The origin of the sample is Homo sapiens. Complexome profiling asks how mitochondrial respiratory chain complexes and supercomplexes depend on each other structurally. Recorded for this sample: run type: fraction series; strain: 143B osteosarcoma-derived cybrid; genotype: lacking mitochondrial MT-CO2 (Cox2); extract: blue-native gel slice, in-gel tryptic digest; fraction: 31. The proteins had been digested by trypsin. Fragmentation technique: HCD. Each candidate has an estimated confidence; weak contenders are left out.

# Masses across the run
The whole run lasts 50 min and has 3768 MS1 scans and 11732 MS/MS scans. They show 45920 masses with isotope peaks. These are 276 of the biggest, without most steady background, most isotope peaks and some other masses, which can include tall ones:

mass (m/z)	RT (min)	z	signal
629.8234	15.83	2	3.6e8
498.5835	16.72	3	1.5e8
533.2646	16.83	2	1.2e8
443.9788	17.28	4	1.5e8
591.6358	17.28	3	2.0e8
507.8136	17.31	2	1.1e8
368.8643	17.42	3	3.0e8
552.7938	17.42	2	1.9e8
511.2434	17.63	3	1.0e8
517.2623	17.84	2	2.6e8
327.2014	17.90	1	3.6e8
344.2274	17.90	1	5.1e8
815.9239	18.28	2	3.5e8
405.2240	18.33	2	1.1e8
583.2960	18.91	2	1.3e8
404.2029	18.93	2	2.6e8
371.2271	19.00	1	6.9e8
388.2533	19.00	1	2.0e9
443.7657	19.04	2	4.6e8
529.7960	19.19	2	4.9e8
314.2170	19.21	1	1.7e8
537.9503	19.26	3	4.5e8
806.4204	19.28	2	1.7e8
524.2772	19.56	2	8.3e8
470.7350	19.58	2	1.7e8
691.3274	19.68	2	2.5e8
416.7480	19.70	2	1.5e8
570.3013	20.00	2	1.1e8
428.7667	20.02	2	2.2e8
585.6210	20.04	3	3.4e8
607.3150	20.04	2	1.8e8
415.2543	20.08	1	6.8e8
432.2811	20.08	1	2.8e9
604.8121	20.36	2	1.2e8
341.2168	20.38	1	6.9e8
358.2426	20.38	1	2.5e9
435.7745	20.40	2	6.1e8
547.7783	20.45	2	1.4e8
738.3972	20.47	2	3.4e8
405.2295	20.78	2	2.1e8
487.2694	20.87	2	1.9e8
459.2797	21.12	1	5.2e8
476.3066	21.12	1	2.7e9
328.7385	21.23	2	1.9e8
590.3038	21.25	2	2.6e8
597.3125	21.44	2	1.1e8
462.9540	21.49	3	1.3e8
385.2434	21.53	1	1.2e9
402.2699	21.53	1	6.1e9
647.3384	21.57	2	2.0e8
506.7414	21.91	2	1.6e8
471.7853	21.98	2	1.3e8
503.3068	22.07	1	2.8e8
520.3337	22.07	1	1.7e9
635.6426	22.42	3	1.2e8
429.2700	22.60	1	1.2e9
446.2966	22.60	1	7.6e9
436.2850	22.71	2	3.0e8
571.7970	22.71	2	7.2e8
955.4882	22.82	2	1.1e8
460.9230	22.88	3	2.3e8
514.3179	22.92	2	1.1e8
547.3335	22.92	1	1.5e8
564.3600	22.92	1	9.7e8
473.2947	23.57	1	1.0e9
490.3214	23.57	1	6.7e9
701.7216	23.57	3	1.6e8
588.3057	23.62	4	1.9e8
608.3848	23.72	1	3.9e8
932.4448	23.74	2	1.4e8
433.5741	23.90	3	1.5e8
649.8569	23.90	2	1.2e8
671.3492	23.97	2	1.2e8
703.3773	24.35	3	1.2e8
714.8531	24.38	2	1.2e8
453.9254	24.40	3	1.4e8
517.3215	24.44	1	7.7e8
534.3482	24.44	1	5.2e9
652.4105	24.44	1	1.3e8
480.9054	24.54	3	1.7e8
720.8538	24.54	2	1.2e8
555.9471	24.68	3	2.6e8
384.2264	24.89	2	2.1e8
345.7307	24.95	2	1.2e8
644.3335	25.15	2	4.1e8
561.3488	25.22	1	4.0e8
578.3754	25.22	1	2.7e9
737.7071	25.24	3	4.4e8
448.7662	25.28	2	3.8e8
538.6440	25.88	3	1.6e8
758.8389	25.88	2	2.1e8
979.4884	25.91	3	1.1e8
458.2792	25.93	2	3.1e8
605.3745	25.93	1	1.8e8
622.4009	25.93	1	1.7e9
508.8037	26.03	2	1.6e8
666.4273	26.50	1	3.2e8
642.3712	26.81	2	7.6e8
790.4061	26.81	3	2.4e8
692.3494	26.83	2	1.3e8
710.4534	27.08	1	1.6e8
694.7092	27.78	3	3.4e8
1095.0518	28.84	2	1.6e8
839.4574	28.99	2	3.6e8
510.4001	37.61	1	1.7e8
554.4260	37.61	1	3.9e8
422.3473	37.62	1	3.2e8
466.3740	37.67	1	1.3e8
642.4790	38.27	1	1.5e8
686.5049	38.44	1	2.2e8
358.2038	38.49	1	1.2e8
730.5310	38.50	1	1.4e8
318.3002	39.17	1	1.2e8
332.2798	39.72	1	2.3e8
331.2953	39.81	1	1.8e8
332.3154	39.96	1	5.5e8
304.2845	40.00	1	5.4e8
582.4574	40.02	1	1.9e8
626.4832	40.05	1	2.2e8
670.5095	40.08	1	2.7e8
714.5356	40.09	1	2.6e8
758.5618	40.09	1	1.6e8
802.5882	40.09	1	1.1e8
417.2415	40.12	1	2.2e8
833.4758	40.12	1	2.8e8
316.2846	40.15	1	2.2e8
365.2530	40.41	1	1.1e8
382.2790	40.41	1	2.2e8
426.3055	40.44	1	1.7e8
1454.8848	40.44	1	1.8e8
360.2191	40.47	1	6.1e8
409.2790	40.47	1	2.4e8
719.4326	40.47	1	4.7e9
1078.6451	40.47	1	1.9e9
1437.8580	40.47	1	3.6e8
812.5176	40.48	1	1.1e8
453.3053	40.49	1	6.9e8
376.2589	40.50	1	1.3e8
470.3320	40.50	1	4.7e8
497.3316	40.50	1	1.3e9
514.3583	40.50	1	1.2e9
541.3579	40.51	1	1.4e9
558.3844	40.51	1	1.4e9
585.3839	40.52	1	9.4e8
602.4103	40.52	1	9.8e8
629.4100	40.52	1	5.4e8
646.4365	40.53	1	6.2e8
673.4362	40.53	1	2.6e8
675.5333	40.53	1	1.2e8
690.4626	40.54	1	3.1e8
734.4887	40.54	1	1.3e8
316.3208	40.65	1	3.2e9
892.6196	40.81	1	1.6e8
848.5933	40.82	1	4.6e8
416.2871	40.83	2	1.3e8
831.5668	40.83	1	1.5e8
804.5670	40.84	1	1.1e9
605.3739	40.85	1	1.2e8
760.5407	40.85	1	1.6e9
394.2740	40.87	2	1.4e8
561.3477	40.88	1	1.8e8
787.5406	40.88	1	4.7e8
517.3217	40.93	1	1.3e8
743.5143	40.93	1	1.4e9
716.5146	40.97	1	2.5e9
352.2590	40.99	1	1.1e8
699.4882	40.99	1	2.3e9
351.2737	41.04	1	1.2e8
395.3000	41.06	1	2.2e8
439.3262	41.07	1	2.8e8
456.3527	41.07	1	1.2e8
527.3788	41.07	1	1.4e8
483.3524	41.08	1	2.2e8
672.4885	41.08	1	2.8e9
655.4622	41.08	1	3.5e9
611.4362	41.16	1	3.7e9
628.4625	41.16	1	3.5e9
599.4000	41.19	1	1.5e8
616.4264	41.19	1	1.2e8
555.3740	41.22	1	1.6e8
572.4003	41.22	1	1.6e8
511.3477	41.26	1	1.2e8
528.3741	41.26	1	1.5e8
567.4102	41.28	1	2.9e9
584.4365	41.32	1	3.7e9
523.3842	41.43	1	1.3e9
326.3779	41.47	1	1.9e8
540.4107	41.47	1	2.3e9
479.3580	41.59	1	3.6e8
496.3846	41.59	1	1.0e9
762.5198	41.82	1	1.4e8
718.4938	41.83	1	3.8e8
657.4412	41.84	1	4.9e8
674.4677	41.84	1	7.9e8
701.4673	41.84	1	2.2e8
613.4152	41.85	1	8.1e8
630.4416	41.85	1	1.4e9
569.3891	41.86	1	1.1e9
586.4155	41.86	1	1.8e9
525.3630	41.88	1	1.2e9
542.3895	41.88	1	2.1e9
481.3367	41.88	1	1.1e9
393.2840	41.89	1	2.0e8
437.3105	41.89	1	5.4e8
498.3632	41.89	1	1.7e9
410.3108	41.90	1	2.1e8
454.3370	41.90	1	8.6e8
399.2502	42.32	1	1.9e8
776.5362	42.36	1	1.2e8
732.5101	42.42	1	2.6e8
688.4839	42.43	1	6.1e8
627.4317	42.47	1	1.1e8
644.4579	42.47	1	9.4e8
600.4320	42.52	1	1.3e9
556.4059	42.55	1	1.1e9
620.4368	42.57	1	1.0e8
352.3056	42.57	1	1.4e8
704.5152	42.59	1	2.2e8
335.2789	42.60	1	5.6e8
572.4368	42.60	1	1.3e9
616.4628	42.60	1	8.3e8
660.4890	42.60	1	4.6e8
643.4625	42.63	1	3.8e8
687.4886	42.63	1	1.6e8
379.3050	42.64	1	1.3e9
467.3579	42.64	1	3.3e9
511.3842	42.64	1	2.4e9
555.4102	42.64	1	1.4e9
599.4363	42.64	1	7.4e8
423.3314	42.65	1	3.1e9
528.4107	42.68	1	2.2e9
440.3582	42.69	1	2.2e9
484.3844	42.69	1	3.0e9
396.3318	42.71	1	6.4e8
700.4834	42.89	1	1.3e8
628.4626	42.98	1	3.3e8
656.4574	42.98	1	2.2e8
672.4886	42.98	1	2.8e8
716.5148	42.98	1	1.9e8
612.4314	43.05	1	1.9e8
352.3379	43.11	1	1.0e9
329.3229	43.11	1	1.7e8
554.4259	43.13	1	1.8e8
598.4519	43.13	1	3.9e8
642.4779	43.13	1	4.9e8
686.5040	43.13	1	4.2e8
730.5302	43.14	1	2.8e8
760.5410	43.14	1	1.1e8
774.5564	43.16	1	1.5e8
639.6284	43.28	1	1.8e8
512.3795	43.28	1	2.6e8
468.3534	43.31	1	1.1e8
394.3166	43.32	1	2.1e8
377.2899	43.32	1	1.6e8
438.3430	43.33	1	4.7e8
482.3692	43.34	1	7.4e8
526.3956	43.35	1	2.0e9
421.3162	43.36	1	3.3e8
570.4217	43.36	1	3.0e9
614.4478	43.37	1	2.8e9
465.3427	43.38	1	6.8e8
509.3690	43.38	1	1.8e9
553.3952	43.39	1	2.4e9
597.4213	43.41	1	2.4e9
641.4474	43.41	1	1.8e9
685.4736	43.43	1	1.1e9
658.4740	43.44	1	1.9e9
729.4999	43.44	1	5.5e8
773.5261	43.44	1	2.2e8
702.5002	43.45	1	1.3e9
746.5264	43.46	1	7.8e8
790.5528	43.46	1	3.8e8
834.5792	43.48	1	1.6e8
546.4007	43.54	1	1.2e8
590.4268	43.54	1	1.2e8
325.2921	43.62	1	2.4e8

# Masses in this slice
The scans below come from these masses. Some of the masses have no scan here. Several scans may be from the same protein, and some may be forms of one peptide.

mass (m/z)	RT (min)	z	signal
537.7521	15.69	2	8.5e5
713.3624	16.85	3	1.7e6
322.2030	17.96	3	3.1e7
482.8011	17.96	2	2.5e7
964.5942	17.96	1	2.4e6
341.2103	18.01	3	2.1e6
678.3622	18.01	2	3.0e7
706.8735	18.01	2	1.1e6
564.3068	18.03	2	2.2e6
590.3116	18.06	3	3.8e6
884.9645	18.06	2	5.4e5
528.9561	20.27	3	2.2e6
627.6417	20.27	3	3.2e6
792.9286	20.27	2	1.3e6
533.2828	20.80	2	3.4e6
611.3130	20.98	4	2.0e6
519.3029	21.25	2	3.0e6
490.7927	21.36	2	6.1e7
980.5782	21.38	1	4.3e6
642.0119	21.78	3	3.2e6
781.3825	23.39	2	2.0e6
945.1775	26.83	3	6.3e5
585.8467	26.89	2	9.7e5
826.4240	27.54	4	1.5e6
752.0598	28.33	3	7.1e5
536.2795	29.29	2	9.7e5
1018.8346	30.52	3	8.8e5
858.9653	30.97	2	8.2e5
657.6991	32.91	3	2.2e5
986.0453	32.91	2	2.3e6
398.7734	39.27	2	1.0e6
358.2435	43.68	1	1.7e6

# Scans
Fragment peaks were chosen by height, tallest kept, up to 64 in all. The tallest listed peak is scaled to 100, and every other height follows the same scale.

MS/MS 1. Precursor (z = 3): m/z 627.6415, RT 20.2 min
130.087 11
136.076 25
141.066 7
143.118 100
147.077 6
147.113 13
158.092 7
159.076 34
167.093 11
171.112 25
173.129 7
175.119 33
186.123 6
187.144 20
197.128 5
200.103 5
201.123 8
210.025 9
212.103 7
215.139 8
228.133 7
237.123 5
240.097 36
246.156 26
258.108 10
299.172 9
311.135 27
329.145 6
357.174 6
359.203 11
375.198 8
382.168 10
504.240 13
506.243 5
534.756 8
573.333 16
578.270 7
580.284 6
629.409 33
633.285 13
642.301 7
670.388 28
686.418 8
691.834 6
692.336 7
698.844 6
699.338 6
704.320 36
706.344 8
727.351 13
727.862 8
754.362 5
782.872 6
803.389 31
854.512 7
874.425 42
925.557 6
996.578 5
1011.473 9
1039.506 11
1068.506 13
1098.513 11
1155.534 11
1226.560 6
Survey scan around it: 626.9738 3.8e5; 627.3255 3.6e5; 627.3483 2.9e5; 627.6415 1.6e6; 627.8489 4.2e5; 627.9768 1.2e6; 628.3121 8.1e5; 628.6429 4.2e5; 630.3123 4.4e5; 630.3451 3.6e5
Annotated peaks:
* 175.119 = y1
* 246.156 = y2
* 375.198 = y3
* 504.240 = y4
* 633.285 = y5
* 704.320 = y6
* 803.389 = y7
* 874.425 = y8
* 1068.506 = y9
* 534.756 = y9^2
* 1155.534 = y10
* 578.270 = y10^2
* 642.301 = y11^2
* 691.834 = y12^2
* 727.351 = y13^2
* 171.112 = b2
* 158.092 = y1-NH3
* 782.872 = y14-NH3^2
* 143.118 = a2
* 200.103 = int(QA)
* 228.133 = int(VQ)
* 240.097 = int(EQ-H2O)
* 258.108 = int(EQ)
* 299.172 = int(QAV)
* 311.135 = int(EQA-H2O)
* 329.145 = int(EQA)
* 692.336 = y12^2 M+1
Candidates, best first:
- GIEQAVQSH(+57.02)AVAEEEAR (confidence 75%)

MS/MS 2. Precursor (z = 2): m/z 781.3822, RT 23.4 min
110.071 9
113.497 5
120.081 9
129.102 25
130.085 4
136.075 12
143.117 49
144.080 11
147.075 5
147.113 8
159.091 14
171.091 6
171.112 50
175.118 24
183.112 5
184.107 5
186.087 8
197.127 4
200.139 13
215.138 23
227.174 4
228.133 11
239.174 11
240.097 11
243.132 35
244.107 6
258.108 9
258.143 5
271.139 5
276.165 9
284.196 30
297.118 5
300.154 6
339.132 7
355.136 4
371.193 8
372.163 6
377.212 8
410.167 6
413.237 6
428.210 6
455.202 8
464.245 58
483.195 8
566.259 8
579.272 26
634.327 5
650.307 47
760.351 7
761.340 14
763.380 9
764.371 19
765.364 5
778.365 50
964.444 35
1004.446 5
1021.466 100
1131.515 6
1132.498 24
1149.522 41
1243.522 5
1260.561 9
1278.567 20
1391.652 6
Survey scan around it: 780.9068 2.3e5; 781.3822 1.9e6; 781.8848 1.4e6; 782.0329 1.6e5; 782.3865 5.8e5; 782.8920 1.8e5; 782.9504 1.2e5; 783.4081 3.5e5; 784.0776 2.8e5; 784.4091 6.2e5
Annotated peaks:
* 175.118 = y1
* 276.165 = y2
* 377.212 = y3
* 464.245 = y4
* 579.272 = y5
* 650.307 = y6
* 778.365 = y7
* 964.444 = y8
* 1021.466 = y9
* 1149.522 = y10
* 1278.567 = y11
* 1391.652 = y12
* 171.112 = b2
* 284.196 = b3
* 413.237 = b4
* 760.351 = y7-H2O
* 761.340 = y7-NH3
* 1004.446 = y9-NH3
* 1131.515 = y10-H2O
* 1132.498 = y10-NH3
* 566.259 = y10-H2O^2
* 1260.561 = y11-H2O
* 143.117 = a2
* 186.087 = int(QG)
* 215.138 = int(LE-CO)
* 227.174 = int(IL)
* 240.097 = int(EQ-H2O)
* 243.132 = int(LE)
* 244.107 = int(GW)
* 258.108 = int(EQ)
* 371.193 = int(LEQ)
* 372.163 = int(QGW)
* 428.210 = int(LEQG)
* 159.091 = W immonium
Candidates, best first:
- GILEQGWQADSTTR (confidence 99%)

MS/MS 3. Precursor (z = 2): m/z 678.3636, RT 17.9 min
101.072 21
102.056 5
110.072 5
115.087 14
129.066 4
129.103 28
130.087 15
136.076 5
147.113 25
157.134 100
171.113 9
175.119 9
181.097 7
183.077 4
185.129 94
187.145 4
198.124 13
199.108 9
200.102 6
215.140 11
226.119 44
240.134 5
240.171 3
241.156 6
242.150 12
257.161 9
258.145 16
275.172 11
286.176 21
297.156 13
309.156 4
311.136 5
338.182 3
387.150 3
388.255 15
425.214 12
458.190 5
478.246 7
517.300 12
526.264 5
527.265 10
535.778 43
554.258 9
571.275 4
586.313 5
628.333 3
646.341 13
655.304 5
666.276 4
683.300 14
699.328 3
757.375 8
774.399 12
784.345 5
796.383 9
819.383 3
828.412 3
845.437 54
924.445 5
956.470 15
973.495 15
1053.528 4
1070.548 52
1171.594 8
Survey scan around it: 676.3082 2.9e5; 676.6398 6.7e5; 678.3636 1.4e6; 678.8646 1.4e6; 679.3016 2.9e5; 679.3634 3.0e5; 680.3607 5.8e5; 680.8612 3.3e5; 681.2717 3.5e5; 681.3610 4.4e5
Annotated peaks:
* 147.113 = y1
* 275.172 = y2
* 388.255 = y3
* 517.300 = y4
* 646.341 = y5
* 774.399 = y6
* 845.437 = y7
* 973.495 = y8
* 1070.548 = y9
* 535.778 = y9^2
* 1171.594 = y10
* 185.129 = b2
* 286.176 = b3
* 129.103 = y1-H2O
* 130.087 = y1-NH3
* 257.161 = y2-H2O
* 258.145 = y2-NH3
* 628.333 = y5-H2O
* 757.375 = y6-NH3
* 828.412 = y7-NH3
* 956.470 = y8-NH3
* 478.246 = y8-H2O^2
* 1053.528 = y9-NH3
* 527.265 = y9-NH3^2
* 157.134 = a2
* 171.113 = int(TP-CO)
* 181.097 = int(TP-H2O)
* 187.145 = int(IT-CO)
* 198.124 = int(PQ-CO)
* 199.108 = int(TP)
* 200.102 = int(QA)
* 215.140 = int(IT)
* 226.119 = int(PQ)
* 242.150 = int(LQ)
* 297.156 = int(PQA)
* 387.150 = int(QEE)
* 425.214 = int(PQAQ)
* 458.190 = int(AQEE)
* 554.258 = int(PQAQE)
* 683.300 = int(PQAQEE)
* 101.072 = Q immonium
* 102.056 = E immonium
Candidates, best first:
- AITPQAQEELQK (confidence 99%)

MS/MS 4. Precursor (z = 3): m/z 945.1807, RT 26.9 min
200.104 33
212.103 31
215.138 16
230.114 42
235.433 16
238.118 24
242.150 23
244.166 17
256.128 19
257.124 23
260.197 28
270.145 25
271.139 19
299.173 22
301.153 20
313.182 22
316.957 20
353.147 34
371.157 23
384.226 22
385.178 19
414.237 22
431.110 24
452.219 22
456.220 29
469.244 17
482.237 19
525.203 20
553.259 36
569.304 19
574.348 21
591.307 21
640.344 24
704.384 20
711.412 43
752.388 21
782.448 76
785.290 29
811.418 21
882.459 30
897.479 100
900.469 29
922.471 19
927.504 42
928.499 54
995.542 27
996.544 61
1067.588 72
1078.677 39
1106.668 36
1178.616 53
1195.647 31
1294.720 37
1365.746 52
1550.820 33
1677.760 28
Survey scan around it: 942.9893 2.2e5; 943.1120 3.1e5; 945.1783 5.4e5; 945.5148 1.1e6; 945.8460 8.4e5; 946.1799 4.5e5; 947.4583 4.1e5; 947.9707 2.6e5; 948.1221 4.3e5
Annotated peaks:
* 260.197 = y2
* 244.166 = y4^2
* 574.348 = y5
* 711.412 = y6
* 782.448 = y7
* 897.479 = y8
* 996.544 = y9
* 1067.588 = y10
* 1195.647 = y11
* 1294.720 = y12
* 1365.746 = y13
* 1550.820 = y15
* 230.114 = b2
* 301.153 = b3
* 900.469 = b9
* 1178.616 = y11-NH3
* 212.103 = b2-H2O
* 371.157 = b4-NH3
* 469.244 = b5-H2O
* 811.418 = b8-H2O
* 882.459 = b9-H2O
* 995.542 = b10-H2O
* 200.104 = int(QA)
* 215.138 = int(TL)
* 242.150 = int(LQ)
* 257.124 = int(NAA)
* 271.139 = int(AAQ)
* 299.173 = int(AVQ)
* 384.226 = int(QAIA)
* 414.237 = int(TLQA)
Candidates, best first:
- QTASVTLQAIAAQNAAVQAVN(+0.98)AHSNILK (confidence 99%)

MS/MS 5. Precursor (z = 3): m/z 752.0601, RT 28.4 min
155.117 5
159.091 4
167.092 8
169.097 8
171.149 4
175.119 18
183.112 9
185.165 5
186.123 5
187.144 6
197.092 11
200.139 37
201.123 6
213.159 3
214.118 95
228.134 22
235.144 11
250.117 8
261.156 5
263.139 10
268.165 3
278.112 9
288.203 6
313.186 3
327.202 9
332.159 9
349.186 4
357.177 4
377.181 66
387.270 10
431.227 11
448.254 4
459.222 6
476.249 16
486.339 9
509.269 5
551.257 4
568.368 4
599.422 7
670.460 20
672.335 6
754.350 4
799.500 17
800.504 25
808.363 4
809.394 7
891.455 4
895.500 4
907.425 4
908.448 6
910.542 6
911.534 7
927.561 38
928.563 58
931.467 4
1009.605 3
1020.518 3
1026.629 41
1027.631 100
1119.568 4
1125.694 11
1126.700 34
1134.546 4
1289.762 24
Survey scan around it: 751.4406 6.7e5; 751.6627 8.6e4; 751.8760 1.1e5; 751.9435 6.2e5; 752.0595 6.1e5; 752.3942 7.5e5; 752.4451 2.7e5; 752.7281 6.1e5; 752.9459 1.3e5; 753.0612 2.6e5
Annotated peaks:
* 261.156 = y2
* 509.269 = y4
* 672.335 = y5
* 809.394 = y6
* 908.448 = y7
* 228.134 = b2
* 327.202 = b3
* 891.455 = b7
* 1134.546 = b9
* 200.139 = a2
Candidates, best first:
- NLVEQH(+57.02)IQDIVVHYTFNK (confidence 25%)
- NLVE(+57.02)QHIQDIVVHYTFNK (confidence 10%)

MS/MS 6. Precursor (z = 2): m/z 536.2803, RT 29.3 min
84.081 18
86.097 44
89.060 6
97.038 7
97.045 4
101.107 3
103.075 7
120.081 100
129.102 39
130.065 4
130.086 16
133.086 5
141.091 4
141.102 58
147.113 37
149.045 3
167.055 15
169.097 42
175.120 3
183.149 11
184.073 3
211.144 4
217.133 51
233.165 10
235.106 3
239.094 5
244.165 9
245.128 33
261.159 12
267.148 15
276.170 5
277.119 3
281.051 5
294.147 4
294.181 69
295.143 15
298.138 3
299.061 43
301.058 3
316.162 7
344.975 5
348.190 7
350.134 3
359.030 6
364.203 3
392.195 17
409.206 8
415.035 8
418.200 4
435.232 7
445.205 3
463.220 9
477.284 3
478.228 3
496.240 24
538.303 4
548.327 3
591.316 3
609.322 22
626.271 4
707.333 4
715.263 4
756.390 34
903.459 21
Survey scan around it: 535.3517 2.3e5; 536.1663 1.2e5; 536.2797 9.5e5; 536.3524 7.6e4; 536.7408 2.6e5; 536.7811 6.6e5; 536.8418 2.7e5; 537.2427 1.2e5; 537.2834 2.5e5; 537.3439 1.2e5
Annotated peaks:
* 147.113 = y1
* 294.181 = y2
* 409.206 = y3
* 496.240 = y4
* 609.322 = y5
* 756.390 = y6
* 903.459 = y7
* 169.097 = b2
* 316.162 = b3
* 129.102 = y1-H2O
* 130.086 = y1-NH3
* 276.170 = y2-H2O
* 478.228 = y4-H2O
* 591.316 = y5-H2O
* 141.102 = a2
* 217.133 = int(PF-CO)
* 233.165 = int(FL-CO)
* 245.128 = int(PF)
* 261.159 = int(FL)
* 267.148 = int(FF-CO)
* 295.143 = int(FF)
* 348.190 = int(FLS)
* 350.134 = int(SDF)
* 392.195 = int(PFF)
* 463.220 = int(FLSD)
* 84.081 = K-NH3 immonium
* 86.097 = L/I immonium
* 101.107 = K immonium
* 120.081 = F immonium
Candidates, best first:
- APFFLSDFK (confidence 99%)

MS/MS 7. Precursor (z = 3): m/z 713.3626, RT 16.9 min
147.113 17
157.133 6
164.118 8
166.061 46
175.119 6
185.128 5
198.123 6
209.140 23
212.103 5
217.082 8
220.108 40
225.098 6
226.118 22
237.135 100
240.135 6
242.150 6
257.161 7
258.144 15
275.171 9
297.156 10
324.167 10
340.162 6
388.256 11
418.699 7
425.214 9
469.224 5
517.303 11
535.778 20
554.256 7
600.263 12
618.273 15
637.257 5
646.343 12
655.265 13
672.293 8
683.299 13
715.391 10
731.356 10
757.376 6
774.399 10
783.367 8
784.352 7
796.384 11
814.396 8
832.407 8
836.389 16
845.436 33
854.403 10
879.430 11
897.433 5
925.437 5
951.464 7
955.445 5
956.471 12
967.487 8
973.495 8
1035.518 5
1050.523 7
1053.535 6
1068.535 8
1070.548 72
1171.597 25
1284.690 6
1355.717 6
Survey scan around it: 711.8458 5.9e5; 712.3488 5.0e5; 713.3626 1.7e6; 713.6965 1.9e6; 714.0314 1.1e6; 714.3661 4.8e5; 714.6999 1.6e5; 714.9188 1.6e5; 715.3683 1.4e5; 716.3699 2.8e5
Relative to scan 3, this peptide measures about 782.35 Da heavier. The peaks in common include scan 3's y4, y5, y6, y7, y8, y9, y9^2 and y10. Moved by the same mass: scan 3's b2 to 967.487 (b9 here), b3 to 1068.535 (b10 here).
Annotated peaks:
* 147.113 = y1
* 275.171 = y2
* 388.256 = y3
* 517.303 = y4
* 646.343 = y5
* 774.399 = y6
* 845.436 = y7
* 973.495 = y8
* 1070.548 = y9
* 535.778 = y9^2
* 1171.597 = y10
* 1284.690 = y11
* 1355.717 = y12
* 237.135 = b2
* 324.167 = b3
* 655.265 = b6
* 783.367 = b7
* 854.403 = b8
* 967.487 = b9
* 1068.535 = b10
* 257.161 = y2-H2O
* 258.144 = y2-NH3
* 757.376 = y6-NH3
* 956.471 = y8-NH3
* 637.257 = b6-H2O
* 836.389 = b8-H2O
* 418.699 = b8-H2O^2
* 1050.523 = b10-H2O
* 209.140 = a2
* 157.133 = int(AI-CO)
* 185.128 = int(AI)
* 198.123 = int(PQ-CO)
* 217.082 = int(SE)
* 225.098 = int(HS)
* 226.118 = int(PQ)
* 242.150 = int(LQ)
* 297.156 = int(PQA)
* 425.214 = int(PQAQ)
* 554.256 = int(PQAQE)
* 683.299 = int(PQAQEE)
Candidates, best first:
- VHSESDKAITPQAQEELQK (confidence 99%)

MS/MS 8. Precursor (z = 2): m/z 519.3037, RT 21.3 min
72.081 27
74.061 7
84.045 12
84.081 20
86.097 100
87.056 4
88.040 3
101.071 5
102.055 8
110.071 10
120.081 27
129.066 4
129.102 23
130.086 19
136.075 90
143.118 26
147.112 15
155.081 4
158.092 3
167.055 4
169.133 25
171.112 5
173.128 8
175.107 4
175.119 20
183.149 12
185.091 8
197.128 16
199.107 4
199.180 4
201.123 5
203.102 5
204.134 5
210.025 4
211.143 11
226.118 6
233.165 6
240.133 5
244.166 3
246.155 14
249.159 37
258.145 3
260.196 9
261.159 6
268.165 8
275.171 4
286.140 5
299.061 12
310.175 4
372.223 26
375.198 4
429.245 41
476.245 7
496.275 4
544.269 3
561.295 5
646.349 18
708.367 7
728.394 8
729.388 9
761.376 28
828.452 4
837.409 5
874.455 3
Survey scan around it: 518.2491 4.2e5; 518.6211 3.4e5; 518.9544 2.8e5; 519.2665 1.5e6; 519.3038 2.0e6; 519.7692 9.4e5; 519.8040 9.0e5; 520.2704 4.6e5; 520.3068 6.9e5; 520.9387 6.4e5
Annotated peaks:
* 147.112 = y1
* 275.171 = y3
* 372.223 = y4
* 544.269 = y5
* 728.394 = y7
* 211.143 = b2
* 129.102 = y1-H2O
* 130.086 = y1-NH3
* 201.123 = y2-NH3
* 258.145 = y3-NH3
* 183.149 = a2
* 226.118 = int(PGA)
* 268.165 = int(PVA)
* 72.081 = V immonium
* 84.081 = K-NH3 immonium
* 86.097 = L/I immonium
Candidates, best first:
- LPVALD(+57.02)PGAK (confidence 55%)
- (+57.02)-LPVALDPGAK (confidence 5%)

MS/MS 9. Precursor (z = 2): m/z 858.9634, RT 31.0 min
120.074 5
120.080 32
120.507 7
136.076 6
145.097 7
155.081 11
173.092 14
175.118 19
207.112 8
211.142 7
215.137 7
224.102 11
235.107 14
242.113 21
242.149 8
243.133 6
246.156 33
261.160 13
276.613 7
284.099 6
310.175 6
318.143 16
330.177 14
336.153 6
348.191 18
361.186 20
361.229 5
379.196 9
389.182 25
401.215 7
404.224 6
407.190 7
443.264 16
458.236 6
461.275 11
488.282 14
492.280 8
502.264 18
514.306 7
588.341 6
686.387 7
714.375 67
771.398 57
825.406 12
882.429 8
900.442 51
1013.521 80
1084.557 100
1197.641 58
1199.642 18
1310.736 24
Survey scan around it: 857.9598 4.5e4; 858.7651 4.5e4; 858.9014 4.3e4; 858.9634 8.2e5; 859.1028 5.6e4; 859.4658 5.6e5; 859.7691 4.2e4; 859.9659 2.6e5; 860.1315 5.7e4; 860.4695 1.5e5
Annotated peaks:
* 175.118 = y1
* 246.156 = y2
* 488.282 = y4
* 771.398 = y6
* 900.442 = y7
* 1013.521 = y8
* 1084.557 = y9
* 1197.641 = y10
* 1310.736 = y11
* 173.092 = b2
* 407.190 = b4
* 882.429 = y7-H2O
* 155.081 = b2-H2O
* 242.113 = b3-H2O
* 389.182 = b4-H2O
* 502.264 = b5-H2O
* 686.387 = b7-H2O
* 145.097 = a2
* 379.196 = a4
* 207.112 = int(SF-CO)
* 215.137 = int(LE-CO)
* 235.107 = int(SF)
* 243.133 = int(LE)
* 261.160 = int(FL)
* 318.143 = int(TSF-H2O)
* 336.153 = int(TSF)
* 348.191 = int(SFL)
* 461.275 = int(SFLL)
* 120.080 = F immonium
Candidates, best first:
- ATSFLLALEPE(+57.02)LEAR (confidence 60%)
- ATSFLLALE(+57.02)PELEAR (confidence 10%)

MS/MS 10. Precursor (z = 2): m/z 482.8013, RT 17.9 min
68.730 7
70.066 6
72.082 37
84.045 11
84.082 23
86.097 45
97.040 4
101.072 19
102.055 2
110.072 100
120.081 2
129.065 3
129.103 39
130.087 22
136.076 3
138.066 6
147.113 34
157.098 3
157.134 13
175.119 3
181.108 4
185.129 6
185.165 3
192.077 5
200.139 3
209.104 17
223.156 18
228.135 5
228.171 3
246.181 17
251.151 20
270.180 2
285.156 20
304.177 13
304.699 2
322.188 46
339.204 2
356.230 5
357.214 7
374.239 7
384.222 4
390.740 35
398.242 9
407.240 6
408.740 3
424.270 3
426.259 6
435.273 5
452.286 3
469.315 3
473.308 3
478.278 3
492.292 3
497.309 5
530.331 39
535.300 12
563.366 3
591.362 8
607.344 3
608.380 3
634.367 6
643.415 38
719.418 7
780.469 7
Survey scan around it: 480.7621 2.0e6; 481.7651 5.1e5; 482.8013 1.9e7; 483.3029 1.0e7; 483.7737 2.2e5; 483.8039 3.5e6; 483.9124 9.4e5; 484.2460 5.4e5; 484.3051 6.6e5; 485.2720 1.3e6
Annotated peaks:
* 147.113 = y1
* 246.181 = y2
* 374.239 = y3
* 473.308 = y4
* 530.331 = y5
* 643.415 = y6
* 780.469 = y7
* 390.740 = y7^2
* 426.259 = y8^2
* 185.129 = b2
* 322.188 = b3
* 435.273 = b4
* 492.292 = b5
* 591.362 = b6
* 719.418 = b7
* 129.103 = y1-H2O
* 130.087 = y1-NH3
* 228.171 = y2-H2O
* 356.230 = y3-H2O
* 357.214 = y3-NH3
* 304.177 = b3-H2O
* 157.134 = a2
* 563.366 = a6
* 157.098 = int(GV)
* 181.108 = int(AH-CO)
* 200.139 = int(VQ-CO)
* 209.104 = int(AH)
* 223.156 = int(HL-CO)
* 228.135 = int(VQ)
* 251.151 = int(HL)
* 270.180 = int(LGV)
* 285.156 = int(GVQ)
* 384.222 = int(GVQV)
* 398.242 = int(LGVQ)
* 407.240 = int(HLGV)
* 72.082 = V immonium
* 84.045 = Q-NH3 immonium
* 84.082 = K-NH3 immonium
* 86.097 = L/I immonium
* 101.072 = Q immonium
* 110.072 = H immonium
Candidates, best first:
- LAHLGVQVK (confidence 99%)

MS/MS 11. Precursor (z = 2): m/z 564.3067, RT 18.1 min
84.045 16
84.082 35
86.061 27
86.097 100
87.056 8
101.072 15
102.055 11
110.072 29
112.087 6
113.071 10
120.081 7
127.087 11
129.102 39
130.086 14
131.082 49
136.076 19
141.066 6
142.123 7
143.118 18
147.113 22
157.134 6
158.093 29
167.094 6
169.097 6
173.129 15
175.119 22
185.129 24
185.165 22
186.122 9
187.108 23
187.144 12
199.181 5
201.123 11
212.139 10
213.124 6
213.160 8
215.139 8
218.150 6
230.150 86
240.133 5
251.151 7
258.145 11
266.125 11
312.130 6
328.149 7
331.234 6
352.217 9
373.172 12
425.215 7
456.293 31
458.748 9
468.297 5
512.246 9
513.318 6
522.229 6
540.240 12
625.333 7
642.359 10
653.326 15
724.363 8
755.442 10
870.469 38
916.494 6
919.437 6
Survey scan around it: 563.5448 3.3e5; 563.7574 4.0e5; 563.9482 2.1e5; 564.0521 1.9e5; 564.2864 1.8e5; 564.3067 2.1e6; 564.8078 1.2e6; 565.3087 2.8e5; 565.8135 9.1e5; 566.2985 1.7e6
Annotated peaks:
* 147.113 = y1
* 218.150 = y2
* 331.234 = y3
* 468.297 = y4
* 642.359 = y6
* 755.442 = y7
* 870.469 = y8
* 258.145 = b2
* 373.172 = b3
* 129.102 = y1-H2O
* 130.086 = y1-NH3
* 201.123 = y2-NH3
* 625.333 = y6-NH3
* 240.133 = b2-H2O
* 131.082 = a1
* 230.150 = a2
* 157.134 = int(LA-CO)
* 185.129 = int(LA)
* 251.151 = int(HL)
* 312.130 = int(SSH)
* 425.215 = int(LSSH)
* 84.082 = K-NH3 immonium
* 86.097 = L/I immonium
* 110.072 = H immonium
Candidates, best first:
- (+57.02)-TVDLSSHLAK (confidence 70%)

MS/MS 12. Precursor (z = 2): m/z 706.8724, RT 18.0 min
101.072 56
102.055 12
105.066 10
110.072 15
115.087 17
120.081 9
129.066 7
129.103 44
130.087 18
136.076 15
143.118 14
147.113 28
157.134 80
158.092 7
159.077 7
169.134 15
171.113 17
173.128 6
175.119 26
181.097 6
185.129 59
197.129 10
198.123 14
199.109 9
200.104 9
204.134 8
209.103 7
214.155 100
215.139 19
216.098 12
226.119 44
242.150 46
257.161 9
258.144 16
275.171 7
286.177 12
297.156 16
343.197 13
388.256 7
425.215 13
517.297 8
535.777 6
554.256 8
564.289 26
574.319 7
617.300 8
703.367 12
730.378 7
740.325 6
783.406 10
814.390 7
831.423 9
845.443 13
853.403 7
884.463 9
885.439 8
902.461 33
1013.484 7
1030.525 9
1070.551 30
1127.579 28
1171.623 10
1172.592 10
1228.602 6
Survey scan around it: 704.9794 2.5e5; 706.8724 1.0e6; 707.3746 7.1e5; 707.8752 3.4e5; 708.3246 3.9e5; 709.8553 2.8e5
Annotated peaks:
* 147.113 = y1
* 275.171 = y2
* 388.256 = y3
* 574.319 = y4
* 703.367 = y5
* 831.423 = y6
* 902.461 = y7
* 1030.525 = y8
* 1127.579 = y9
* 564.289 = y9^2
* 1228.602 = y10
* 185.129 = b2
* 286.177 = b3
* 129.103 = y1-H2O
* 130.087 = y1-NH3
* 257.161 = y2-H2O
* 258.144 = y2-NH3
* 814.390 = y6-NH3
* 885.439 = y7-NH3
* 1013.484 = y8-NH3
* 157.134 = a2
* 297.156 = int(PQA)
* 425.215 = int(PQAQ)
* 554.256 = int(PQAQE)
* 740.325 = int(PQAQEE(+57.02))
* 101.072 = Q immonium
* 102.055 = E immonium
Candidates, best first:
- AITPQAQEE(+57.02)LQK (confidence 40%)
- AITPQAQE(+57.02)ELQK (confidence 35%)

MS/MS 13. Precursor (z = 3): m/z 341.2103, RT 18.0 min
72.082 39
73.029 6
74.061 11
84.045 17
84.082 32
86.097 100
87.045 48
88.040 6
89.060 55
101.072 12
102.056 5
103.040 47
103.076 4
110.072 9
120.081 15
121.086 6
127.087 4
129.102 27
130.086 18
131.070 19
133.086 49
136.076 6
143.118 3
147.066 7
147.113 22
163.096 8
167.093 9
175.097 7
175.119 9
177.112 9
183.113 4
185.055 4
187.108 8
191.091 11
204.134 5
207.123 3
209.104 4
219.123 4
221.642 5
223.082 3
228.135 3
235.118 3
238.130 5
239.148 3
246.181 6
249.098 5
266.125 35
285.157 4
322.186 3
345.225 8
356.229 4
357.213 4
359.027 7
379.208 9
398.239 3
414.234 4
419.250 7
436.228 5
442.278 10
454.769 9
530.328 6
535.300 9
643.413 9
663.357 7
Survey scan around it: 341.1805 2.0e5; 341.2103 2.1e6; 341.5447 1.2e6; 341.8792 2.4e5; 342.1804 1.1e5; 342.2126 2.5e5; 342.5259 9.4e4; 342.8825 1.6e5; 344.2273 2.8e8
Relative to scan 10, this peptide measures about 57.02 Da heavier. The peaks in common include that scan's y1, y2, y5 and y6. Moved by the same mass, divided by the ion's charge: that scan's b3 to 379.208, y7^2 to 419.250, y8^2 to 454.769.
Annotated peaks:
* 147.113 = y1
* 74.061 = y1^2
* 246.181 = y2
* 530.328 = y5
* 643.413 = y6
* 419.250 = y7^2
* 454.769 = y8^2
* 379.208 = b3
* 129.102 = y1-H2O
* 130.086 = y1-NH3
* 356.229 = y3-H2O
* 357.213 = y3-NH3
* 285.157 = int(GVQ)
* 398.239 = int(LGVQ)
* 436.228 = int(AH(+57.02)LG)
* 72.082 = V immonium
* 84.045 = Q-NH3 immonium
* 84.082 = K-NH3 immonium
* 86.097 = L/I immonium
* 101.072 = Q immonium
* 110.072 = H immonium
Candidates, best first:
- LAH(+57.02)LGVQVK (confidence 90%)

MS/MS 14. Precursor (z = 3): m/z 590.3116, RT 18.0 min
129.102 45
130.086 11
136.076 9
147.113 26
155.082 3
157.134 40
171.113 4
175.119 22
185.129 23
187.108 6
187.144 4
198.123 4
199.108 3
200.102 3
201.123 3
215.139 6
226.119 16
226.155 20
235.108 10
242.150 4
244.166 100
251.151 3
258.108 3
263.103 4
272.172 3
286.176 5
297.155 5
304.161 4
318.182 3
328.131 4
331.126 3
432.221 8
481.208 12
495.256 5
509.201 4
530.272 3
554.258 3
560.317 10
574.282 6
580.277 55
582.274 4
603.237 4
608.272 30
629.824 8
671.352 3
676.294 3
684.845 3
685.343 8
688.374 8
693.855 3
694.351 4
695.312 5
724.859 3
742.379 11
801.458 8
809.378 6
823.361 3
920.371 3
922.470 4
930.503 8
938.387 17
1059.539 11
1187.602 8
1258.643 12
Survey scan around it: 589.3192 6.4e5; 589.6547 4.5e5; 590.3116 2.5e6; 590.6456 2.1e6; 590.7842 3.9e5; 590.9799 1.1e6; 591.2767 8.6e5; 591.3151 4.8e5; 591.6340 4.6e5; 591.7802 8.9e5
Relative to scan 3, this peptide measures about 413.20 Da heavier. The peaks in common include scan 3's b2 and b3. Moved by the same mass: scan 3's y1 to 560.317 (y4 here), y2 to 688.374 (y5 here), y3 to 801.458 (y6 here), y4 to 930.503 (y7 here), y5 to 1059.539 (y8 here).
Annotated peaks:
* 175.119 = y1
* 304.161 = y2
* 432.221 = y3
* 560.317 = y4
* 688.374 = y5
* 801.458 = y6
* 930.503 = y7
* 1059.539 = y8
* 530.272 = y8^2
* 1187.602 = y9
* 1258.643 = y10
* 629.824 = y10^2
* 693.855 = y11^2
* 742.379 = y12^2
* 495.256 = y12^3
* 185.129 = b2
* 286.176 = b3
* 671.352 = y5-NH3
* 684.845 = y11-H2O^2
* 685.343 = y11-NH3^2
* 157.134 = a2
* 297.155 = int(PQA)
* 554.258 = int(PQAQE)
* 694.351 = y11^2 M+1
Candidates, best first:
- AITPQAQEELQKQER (confidence 99%)

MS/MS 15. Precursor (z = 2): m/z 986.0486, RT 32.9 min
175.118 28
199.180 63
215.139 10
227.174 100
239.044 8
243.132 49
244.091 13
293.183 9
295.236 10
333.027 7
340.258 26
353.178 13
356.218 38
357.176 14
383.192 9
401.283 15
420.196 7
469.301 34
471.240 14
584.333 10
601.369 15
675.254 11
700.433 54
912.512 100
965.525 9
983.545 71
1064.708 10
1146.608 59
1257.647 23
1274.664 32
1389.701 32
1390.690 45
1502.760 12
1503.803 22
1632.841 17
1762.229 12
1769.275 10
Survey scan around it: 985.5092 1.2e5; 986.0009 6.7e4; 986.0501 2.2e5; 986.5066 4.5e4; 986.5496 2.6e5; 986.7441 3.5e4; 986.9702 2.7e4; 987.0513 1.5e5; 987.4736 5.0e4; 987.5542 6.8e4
Annotated peaks:
* 175.118 = y1
* 401.283 = y3
* 601.369 = y5
* 700.433 = y6
* 912.512 = y8
* 983.545 = y9
* 1146.608 = y10
* 1274.664 = y11
* 1389.701 = y12
* 1502.760 = y13
* 227.174 = b2
* 340.258 = b3
* 469.301 = b4
* 584.333 = y5-NH3
* 965.525 = y9-H2O
* 1257.647 = y11-NH3
* 199.180 = a2
* 215.139 = int(LE-CO)
* 243.132 = int(LE)
* 244.091 = int(DQ)
* 356.218 = int(LLE)
* 357.176 = int(LDQ)
* 383.192 = int(APDV)
* 471.240 = int(LELD)
Candidates, best first:
- LLLELDQYAPDVAELIR (confidence 99%)

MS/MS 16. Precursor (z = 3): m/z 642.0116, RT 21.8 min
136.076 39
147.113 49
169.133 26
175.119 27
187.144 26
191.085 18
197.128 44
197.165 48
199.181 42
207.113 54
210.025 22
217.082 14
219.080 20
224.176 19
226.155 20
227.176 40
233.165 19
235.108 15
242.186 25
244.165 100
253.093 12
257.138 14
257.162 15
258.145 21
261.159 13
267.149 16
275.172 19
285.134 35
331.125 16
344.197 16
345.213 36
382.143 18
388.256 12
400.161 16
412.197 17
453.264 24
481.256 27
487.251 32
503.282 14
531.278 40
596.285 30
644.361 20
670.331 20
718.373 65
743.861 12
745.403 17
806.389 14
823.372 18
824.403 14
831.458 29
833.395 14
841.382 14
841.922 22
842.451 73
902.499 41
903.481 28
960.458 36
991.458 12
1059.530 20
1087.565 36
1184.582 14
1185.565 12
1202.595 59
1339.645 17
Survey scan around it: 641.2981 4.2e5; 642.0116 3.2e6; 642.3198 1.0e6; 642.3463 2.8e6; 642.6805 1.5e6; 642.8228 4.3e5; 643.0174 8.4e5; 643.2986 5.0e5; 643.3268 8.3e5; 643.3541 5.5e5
Annotated peaks:
* 147.113 = y1
* 244.165 = y2
* 345.213 = y3
* 531.278 = y5
* 644.361 = y6
* 745.403 = y7
* 1087.565 = y11
* 1202.595 = y12
* 1339.645 = y13
* 670.331 = y13^2
* 743.861 = y14^2
* 841.922 = y16^2
* 242.186 = b2
* 226.155 = y2-H2O
* 257.138 = y5-H2O^2
* 1184.582 = y12-H2O
* 1185.565 = y12-NH3
* 224.176 = b2-H2O
* 344.197 = int(PVF)
* 400.161 = int(FHN(+0.98))
* 481.256 = int(PVFH)
* 596.285 = int(PVFHN(+0.98))
Candidates, best first:
- KIPVFHN(+0.98)GSTPTLGETPK (confidence 98%)

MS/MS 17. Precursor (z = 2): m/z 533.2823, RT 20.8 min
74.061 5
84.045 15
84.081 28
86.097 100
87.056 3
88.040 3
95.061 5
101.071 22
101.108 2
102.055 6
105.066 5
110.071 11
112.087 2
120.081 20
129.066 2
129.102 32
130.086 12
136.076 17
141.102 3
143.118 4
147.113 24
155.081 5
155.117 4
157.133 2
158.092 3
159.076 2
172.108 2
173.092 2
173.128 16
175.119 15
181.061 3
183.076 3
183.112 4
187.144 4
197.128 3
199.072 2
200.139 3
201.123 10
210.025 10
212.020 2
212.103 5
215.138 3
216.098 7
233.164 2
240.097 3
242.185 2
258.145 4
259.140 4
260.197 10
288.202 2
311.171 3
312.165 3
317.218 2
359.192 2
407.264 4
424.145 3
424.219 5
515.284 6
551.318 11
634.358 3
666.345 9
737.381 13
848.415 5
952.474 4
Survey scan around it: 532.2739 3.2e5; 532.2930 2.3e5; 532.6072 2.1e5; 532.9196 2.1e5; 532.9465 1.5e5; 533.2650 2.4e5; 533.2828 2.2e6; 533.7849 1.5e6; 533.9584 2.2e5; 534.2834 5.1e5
Annotated peaks:
* 147.113 = y1
* 260.197 = y2
* 407.264 = y3
* 551.318 = y5
* 666.345 = y6
* 737.381 = y7
* 952.474 = y9
* 201.123 = b2
* 129.102 = y1-H2O
* 130.086 = y1-NH3
* 242.185 = y2-H2O
* 848.415 = y8-NH3
* 424.219 = y8-H2O^2
* 183.112 = b2-H2O
* 311.171 = b3-H2O
* 173.128 = a2
* 216.098 = int(SQ)
* 84.045 = Q-NH3 immonium
* 84.081 = K-NH3 immonium
* 86.097 = L/I immonium
* 88.040 = D immonium
* 101.071 = Q immonium
* 101.108 = K immonium
* 120.081 = F immonium
Candidates, best first:
- LSQADGSFLK (confidence 99%)

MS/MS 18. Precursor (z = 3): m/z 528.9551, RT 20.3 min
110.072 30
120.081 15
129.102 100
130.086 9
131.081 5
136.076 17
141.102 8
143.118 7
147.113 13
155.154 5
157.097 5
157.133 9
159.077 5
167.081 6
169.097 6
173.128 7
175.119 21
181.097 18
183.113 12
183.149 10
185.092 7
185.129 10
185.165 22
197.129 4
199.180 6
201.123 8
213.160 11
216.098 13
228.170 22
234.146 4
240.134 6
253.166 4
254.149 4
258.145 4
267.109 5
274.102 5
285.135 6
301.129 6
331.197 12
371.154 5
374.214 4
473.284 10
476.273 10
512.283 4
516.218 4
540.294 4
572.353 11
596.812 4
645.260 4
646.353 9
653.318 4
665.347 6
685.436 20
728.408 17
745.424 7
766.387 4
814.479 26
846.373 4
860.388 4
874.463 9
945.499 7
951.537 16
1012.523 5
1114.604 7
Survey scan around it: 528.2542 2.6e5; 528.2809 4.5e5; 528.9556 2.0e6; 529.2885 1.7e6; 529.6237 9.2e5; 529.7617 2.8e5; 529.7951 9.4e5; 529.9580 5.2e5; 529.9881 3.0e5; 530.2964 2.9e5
Annotated peaks:
* 175.119 = y1
* 374.214 = y3
* 473.284 = y4
* 572.353 = y5
* 685.436 = y6
* 814.479 = y7
* 951.537 = y8
* 476.273 = y8^2
* 1114.604 = y9
* 665.347 = y11^2
* 157.097 = b1
* 129.102 = a1
* 228.170 = a2
* 185.165 = int(LV-CO)
* 213.160 = int(LV)
* 216.098 = int(SQ)
* 267.109 = int(HE)
* 301.129 = int(YH)
* 516.218 = int(SQYH)
* 110.072 = H immonium
* 136.076 = Y immonium
Candidates, best first:
- (+57.02)-VVSQYHELVVQAR (confidence 90%)

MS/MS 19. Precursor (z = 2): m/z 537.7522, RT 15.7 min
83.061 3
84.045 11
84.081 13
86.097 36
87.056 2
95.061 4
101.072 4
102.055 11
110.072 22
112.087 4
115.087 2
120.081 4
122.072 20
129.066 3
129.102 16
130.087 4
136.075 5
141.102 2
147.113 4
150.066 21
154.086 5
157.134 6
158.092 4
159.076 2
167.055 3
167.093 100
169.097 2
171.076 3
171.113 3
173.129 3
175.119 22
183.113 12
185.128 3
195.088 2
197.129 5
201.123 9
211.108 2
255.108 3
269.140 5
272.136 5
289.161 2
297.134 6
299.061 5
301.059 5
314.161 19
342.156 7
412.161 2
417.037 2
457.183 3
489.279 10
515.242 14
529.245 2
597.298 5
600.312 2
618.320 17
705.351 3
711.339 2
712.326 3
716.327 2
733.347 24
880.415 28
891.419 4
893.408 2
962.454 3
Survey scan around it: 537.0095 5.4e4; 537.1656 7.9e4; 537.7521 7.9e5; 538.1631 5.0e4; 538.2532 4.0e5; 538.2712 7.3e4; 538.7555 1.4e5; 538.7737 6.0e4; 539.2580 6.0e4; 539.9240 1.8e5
Annotated peaks:
* 175.119 = y1
* 289.161 = y2
* 489.279 = y4
* 618.320 = y5
* 733.347 = y6
* 880.415 = y7
* 195.088 = b1
* 342.156 = b2
* 457.183 = b3
* 158.092 = y1-NH3
* 272.136 = y2-NH3
* 600.312 = y5-H2O
* 716.327 = y6-NH3
* 167.093 = a1
* 314.161 = a2
* 173.129 = int(TV-CO)
* 183.113 = int(TV-H2O)
* 201.123 = int(TV)
* 84.045 = E-H2O immonium
* 87.056 = N immonium
* 102.055 = E immonium
* 110.072 = H immonium
* 112.087 = R-NH3 immonium
* 120.081 = F immonium
Candidates, best first:
- (+57.02)-HFDETVNR (confidence 55%)
- H(+57.02)FDETVNR (confidence 30%)

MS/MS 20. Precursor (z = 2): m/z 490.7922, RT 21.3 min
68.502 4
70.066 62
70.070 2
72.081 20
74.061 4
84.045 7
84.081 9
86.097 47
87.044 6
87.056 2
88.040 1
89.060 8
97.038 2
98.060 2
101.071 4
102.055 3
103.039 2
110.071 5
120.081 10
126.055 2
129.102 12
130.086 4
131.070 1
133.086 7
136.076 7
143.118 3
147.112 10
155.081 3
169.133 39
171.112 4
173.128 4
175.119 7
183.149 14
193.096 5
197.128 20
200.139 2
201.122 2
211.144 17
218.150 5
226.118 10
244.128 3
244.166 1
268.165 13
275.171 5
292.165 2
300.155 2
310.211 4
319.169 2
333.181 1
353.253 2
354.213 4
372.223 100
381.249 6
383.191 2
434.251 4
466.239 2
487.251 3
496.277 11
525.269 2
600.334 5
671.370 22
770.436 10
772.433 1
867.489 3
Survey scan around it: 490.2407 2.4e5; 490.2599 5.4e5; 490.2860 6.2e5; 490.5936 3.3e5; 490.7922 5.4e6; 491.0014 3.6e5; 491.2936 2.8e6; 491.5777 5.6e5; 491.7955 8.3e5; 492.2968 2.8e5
Annotated peaks:
* 147.112 = y1
* 218.150 = y2
* 275.171 = y3
* 372.223 = y4
* 487.251 = y5
* 244.128 = y5^2
* 600.334 = y6
* 671.370 = y7
* 770.436 = y8
* 867.489 = y9
* 434.251 = y9^2
* 211.144 = b2
* 310.211 = b3
* 381.249 = b4
* 129.102 = y1-H2O
* 130.086 = y1-NH3
* 200.139 = y2-H2O
* 201.122 = y2-NH3
* 354.213 = y4-H2O
* 183.149 = a2
* 353.253 = a4
* 143.118 = int(VA-CO)
* 155.081 = int(PG)
* 169.133 = int(PV-CO)
* 171.112 = int(VA)
* 197.128 = int(PV)
* 226.118 = int(PGA)
* 268.165 = int(PVA)
* 300.155 = int(ALD)
* 383.191 = int(LDPG)
* 496.277 = int(PVALD)
* 70.066 = P immonium
* 72.081 = V immonium
* 84.081 = K-NH3 immonium
* 86.097 = L/I immonium
* 88.040 = D immonium
Candidates, best first:
- LPVALDPGAK (confidence 99%)

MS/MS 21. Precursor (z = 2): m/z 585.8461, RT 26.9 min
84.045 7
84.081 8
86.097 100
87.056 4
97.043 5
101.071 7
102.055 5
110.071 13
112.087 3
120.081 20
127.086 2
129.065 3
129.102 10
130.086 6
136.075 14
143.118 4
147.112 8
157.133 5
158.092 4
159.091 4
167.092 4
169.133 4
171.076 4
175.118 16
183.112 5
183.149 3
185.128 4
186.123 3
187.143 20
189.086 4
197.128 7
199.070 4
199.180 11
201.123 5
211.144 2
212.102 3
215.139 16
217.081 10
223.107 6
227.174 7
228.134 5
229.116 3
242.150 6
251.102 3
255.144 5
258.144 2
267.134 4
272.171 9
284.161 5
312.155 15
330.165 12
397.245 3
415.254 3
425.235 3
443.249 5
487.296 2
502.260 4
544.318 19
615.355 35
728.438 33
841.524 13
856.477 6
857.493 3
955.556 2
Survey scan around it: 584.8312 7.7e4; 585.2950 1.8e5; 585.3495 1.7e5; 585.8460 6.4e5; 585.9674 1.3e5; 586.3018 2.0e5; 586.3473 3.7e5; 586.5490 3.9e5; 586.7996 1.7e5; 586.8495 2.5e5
Annotated peaks:
* 175.118 = y1
* 487.296 = y4
* 544.318 = y5
* 615.355 = y6
* 728.438 = y7
* 841.524 = y8
* 217.081 = b2
* 330.165 = b3
* 443.249 = b4
* 158.092 = y1-NH3
* 199.070 = b2-H2O
* 312.155 = b3-H2O
* 425.235 = b4-H2O
* 189.086 = a2
* 415.254 = a4
* 129.065 = int(AG)
* 157.133 = int(IA-CO)
* 185.128 = int(IA)
* 187.143 = int(TL-CO)
* 197.128 = int(TL-H2O)
* 199.180 = int(LL-CO)
* 215.139 = int(TL)
* 227.174 = int(LL)
* 242.150 = int(LQ)
* 84.045 = Q-NH3 immonium
* 86.097 = L/I immonium
* 101.071 = Q immonium
* 112.087 = R-NH3 immonium
Candidates, best first:
- N(+0.98)TLLIAGLQAR (confidence 98%)

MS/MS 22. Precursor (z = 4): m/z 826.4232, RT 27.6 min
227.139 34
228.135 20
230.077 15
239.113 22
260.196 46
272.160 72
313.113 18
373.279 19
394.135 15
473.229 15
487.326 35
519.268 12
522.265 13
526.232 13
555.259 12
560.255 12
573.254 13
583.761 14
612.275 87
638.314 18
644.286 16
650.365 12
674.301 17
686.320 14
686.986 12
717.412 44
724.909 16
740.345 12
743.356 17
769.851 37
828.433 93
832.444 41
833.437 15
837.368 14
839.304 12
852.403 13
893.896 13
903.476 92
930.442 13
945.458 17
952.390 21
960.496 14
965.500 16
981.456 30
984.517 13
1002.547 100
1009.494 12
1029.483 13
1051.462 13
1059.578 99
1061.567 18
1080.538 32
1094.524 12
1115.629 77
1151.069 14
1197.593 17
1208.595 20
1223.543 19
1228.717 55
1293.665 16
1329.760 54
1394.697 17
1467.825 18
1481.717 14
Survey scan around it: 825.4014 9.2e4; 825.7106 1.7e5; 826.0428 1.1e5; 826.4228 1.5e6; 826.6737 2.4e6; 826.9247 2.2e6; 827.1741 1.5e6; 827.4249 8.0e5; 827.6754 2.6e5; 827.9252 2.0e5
Annotated peaks:
* 260.196 = y2
* 373.279 = y3
* 487.326 = y4
* 717.412 = y6
* 832.444 = y7
* 903.476 = y8
* 1002.547 = y9
* 1115.629 = y10
* 1228.717 = y11
* 1329.760 = y12
* 272.160 = b3
* 945.458 = b8
* 473.229 = b8^2
* 1223.543 = b10
* 612.275 = b10^2
* 769.851 = b13^2
* 1094.524 = b19^2
* 1151.069 = b20^2
* 724.909 = y13-H2O^2
* 1029.483 = b18-NH3^2
* 228.135 = int(NL)
* 239.113 = int(HT)
* 560.255 = int(IDHH(+57.02))
Candidates, best first:
- TAVIDHH(+57.02)NYDISDLGQHTLIVADTENLLK (confidence 25%)
- TAVIDH(+57.02)HNYDISDLGQHTLIVADTENLLK (confidence 25%)
- TAVID(+57.02)HHNYDISDLGQHTLIVADTENLLK (confidence 15%)

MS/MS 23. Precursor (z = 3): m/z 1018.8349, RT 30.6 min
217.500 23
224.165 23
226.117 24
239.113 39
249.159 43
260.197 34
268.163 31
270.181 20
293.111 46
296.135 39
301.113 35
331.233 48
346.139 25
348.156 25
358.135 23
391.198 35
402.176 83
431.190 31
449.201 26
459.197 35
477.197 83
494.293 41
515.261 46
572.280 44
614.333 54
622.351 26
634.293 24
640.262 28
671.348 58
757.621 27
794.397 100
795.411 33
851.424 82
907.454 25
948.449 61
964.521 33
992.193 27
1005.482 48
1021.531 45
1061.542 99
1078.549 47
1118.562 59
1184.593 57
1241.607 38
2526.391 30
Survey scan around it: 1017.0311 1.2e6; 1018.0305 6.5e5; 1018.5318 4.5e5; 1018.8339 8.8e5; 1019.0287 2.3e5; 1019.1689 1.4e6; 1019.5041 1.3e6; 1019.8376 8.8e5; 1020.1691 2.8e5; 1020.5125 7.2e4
Annotated peaks:
* 260.197 = y2
* 331.233 = y3
* 494.293 = y4
* 622.351 = y5
* 794.397 = y6
* 851.424 = y7
* 964.521 = y8
* 1078.549 = y9
* 1241.607 = y10
* 239.113 = b2
* 402.176 = b3
* 515.261 = b4
* 614.333 = b5
* 671.348 = b6
* 948.449 = b8
* 1061.542 = b9
* 907.454 = b15^2
* 270.181 = int(IVG)
* 293.111 = int(YE)
* 301.113 = int(D(+57.02)Q)
* 348.156 = int(PSY)
* 358.135 = int(GD(+57.02)Q)
* 391.198 = int(YNL)
* 477.197 = int(PSYE)
* 640.262 = int(PSYEY)
Candidates, best first:
- THYIVGYNLPSYEYLYNLGD(+57.02)QYALK (confidence 85%)

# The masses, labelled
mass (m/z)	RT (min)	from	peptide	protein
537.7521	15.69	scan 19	(+57.02)-HFDETVNR (site uncertain)	RPN1
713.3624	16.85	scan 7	VHSESDKAITPQAQEELQK	AKAP12
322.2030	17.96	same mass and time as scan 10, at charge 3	LAHLGVQVK	RPN1
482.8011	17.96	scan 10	LAHLGVQVK	RPN1
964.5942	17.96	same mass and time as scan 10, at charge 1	LAHLGVQVK	RPN1
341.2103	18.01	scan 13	LAH(+57.02)LGVQVK	RPN1
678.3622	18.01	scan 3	AITPQAQEELQK	AKAP12
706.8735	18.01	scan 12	AITPQAQEE(+57.02)LQK (only a guess)	AKAP12, if the peptide is right
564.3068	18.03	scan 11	(+57.02)-TVDLSSHLAK (uncertain)	RPN1, if the peptide is right
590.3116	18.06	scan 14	AITPQAQEELQKQER	AKAP12
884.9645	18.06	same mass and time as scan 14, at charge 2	AITPQAQEELQKQER	AKAP12
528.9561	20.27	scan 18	(+57.02)-VVSQYHELVVQAR	IMMT
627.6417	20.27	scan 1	GIEQAVQSH(+57.02)AVAEEEAR (uncertain)	IMMT, if the peptide is right
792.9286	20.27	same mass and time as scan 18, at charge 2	(+57.02)-VVSQYHELVVQAR	IMMT
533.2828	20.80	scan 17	LSQADGSFLK	UTRN
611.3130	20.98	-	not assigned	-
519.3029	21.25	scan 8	LPVALD(+57.02)PGAK (uncertain)	RPN1, if the peptide is right
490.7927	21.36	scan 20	LPVALDPGAK	RPN1
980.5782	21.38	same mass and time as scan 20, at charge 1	LPVALDPGAK	RPN1
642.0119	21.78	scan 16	KIPVFHN(+0.98)GSTPTLGETPK	SLC4A7
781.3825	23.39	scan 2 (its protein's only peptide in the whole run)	GILEQGWQADSTTR	COPS8 (rests on one peptide)
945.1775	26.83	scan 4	QTASVTLQAIAAQNAAVQAVN(+0.98)AHSNILK	IMMT
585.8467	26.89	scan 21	N(+0.98)TLLIAGLQAR	DDOST
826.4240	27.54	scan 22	TAVIDHH(+57.02)NYDISDLGQHTLIVADTENLLK (only a guess)	DDOST, if the peptide is right
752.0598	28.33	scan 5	NLVEQH(+57.02)IQDIVVHYTFNK (only a guess)	RPN1, if the peptide is right
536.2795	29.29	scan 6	APFFLSDFK	SLC4A7
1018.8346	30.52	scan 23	THYIVGYNLPSYEYLYNLGD(+57.02)QYALK	RPN1
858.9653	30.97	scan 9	ATSFLLALEPE(+57.02)LEAR (uncertain)	RPN1, if the peptide is right
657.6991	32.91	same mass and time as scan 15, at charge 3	LLLELDQYAPDVAELIR	PIGU
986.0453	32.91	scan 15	LLLELDQYAPDVAELIR	PIGU
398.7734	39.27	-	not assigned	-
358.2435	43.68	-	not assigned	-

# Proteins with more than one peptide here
- Scans 3, 7 and 14: 3 peptides of A-kinase anchor protein 12 (AKAP12, Q02952). These scans cover residues 1751-1772 of its 1782 residues. Scan 12 may belong here too.
- Scans 4 and 18: 2 peptides of MICOS complex subunit MIC60 (IMMT, Q16891). These scans cover residues 230-257 and 354-366 of its 758 residues. Scan 1 may belong here too.
- Scans 6 and 16: 2 peptides of Sodium bicarbonate cotransporter 3 (SLC4A7, Q9Y6M7). These scans cover residues 548-565 and 593-601 of its 1214 residues.
- Scans 10, 13, 19, 20 and 23: 4 peptides of Dolichyl-diphosphooligosaccharide--protein glycosyltransferase subunit 1 (RPN1, P04843). These scans cover residues 81-89, 117-126, 328-352 and 495-502 of its 607 residues. Scans 5, 8, 9 and 11 may belong here too.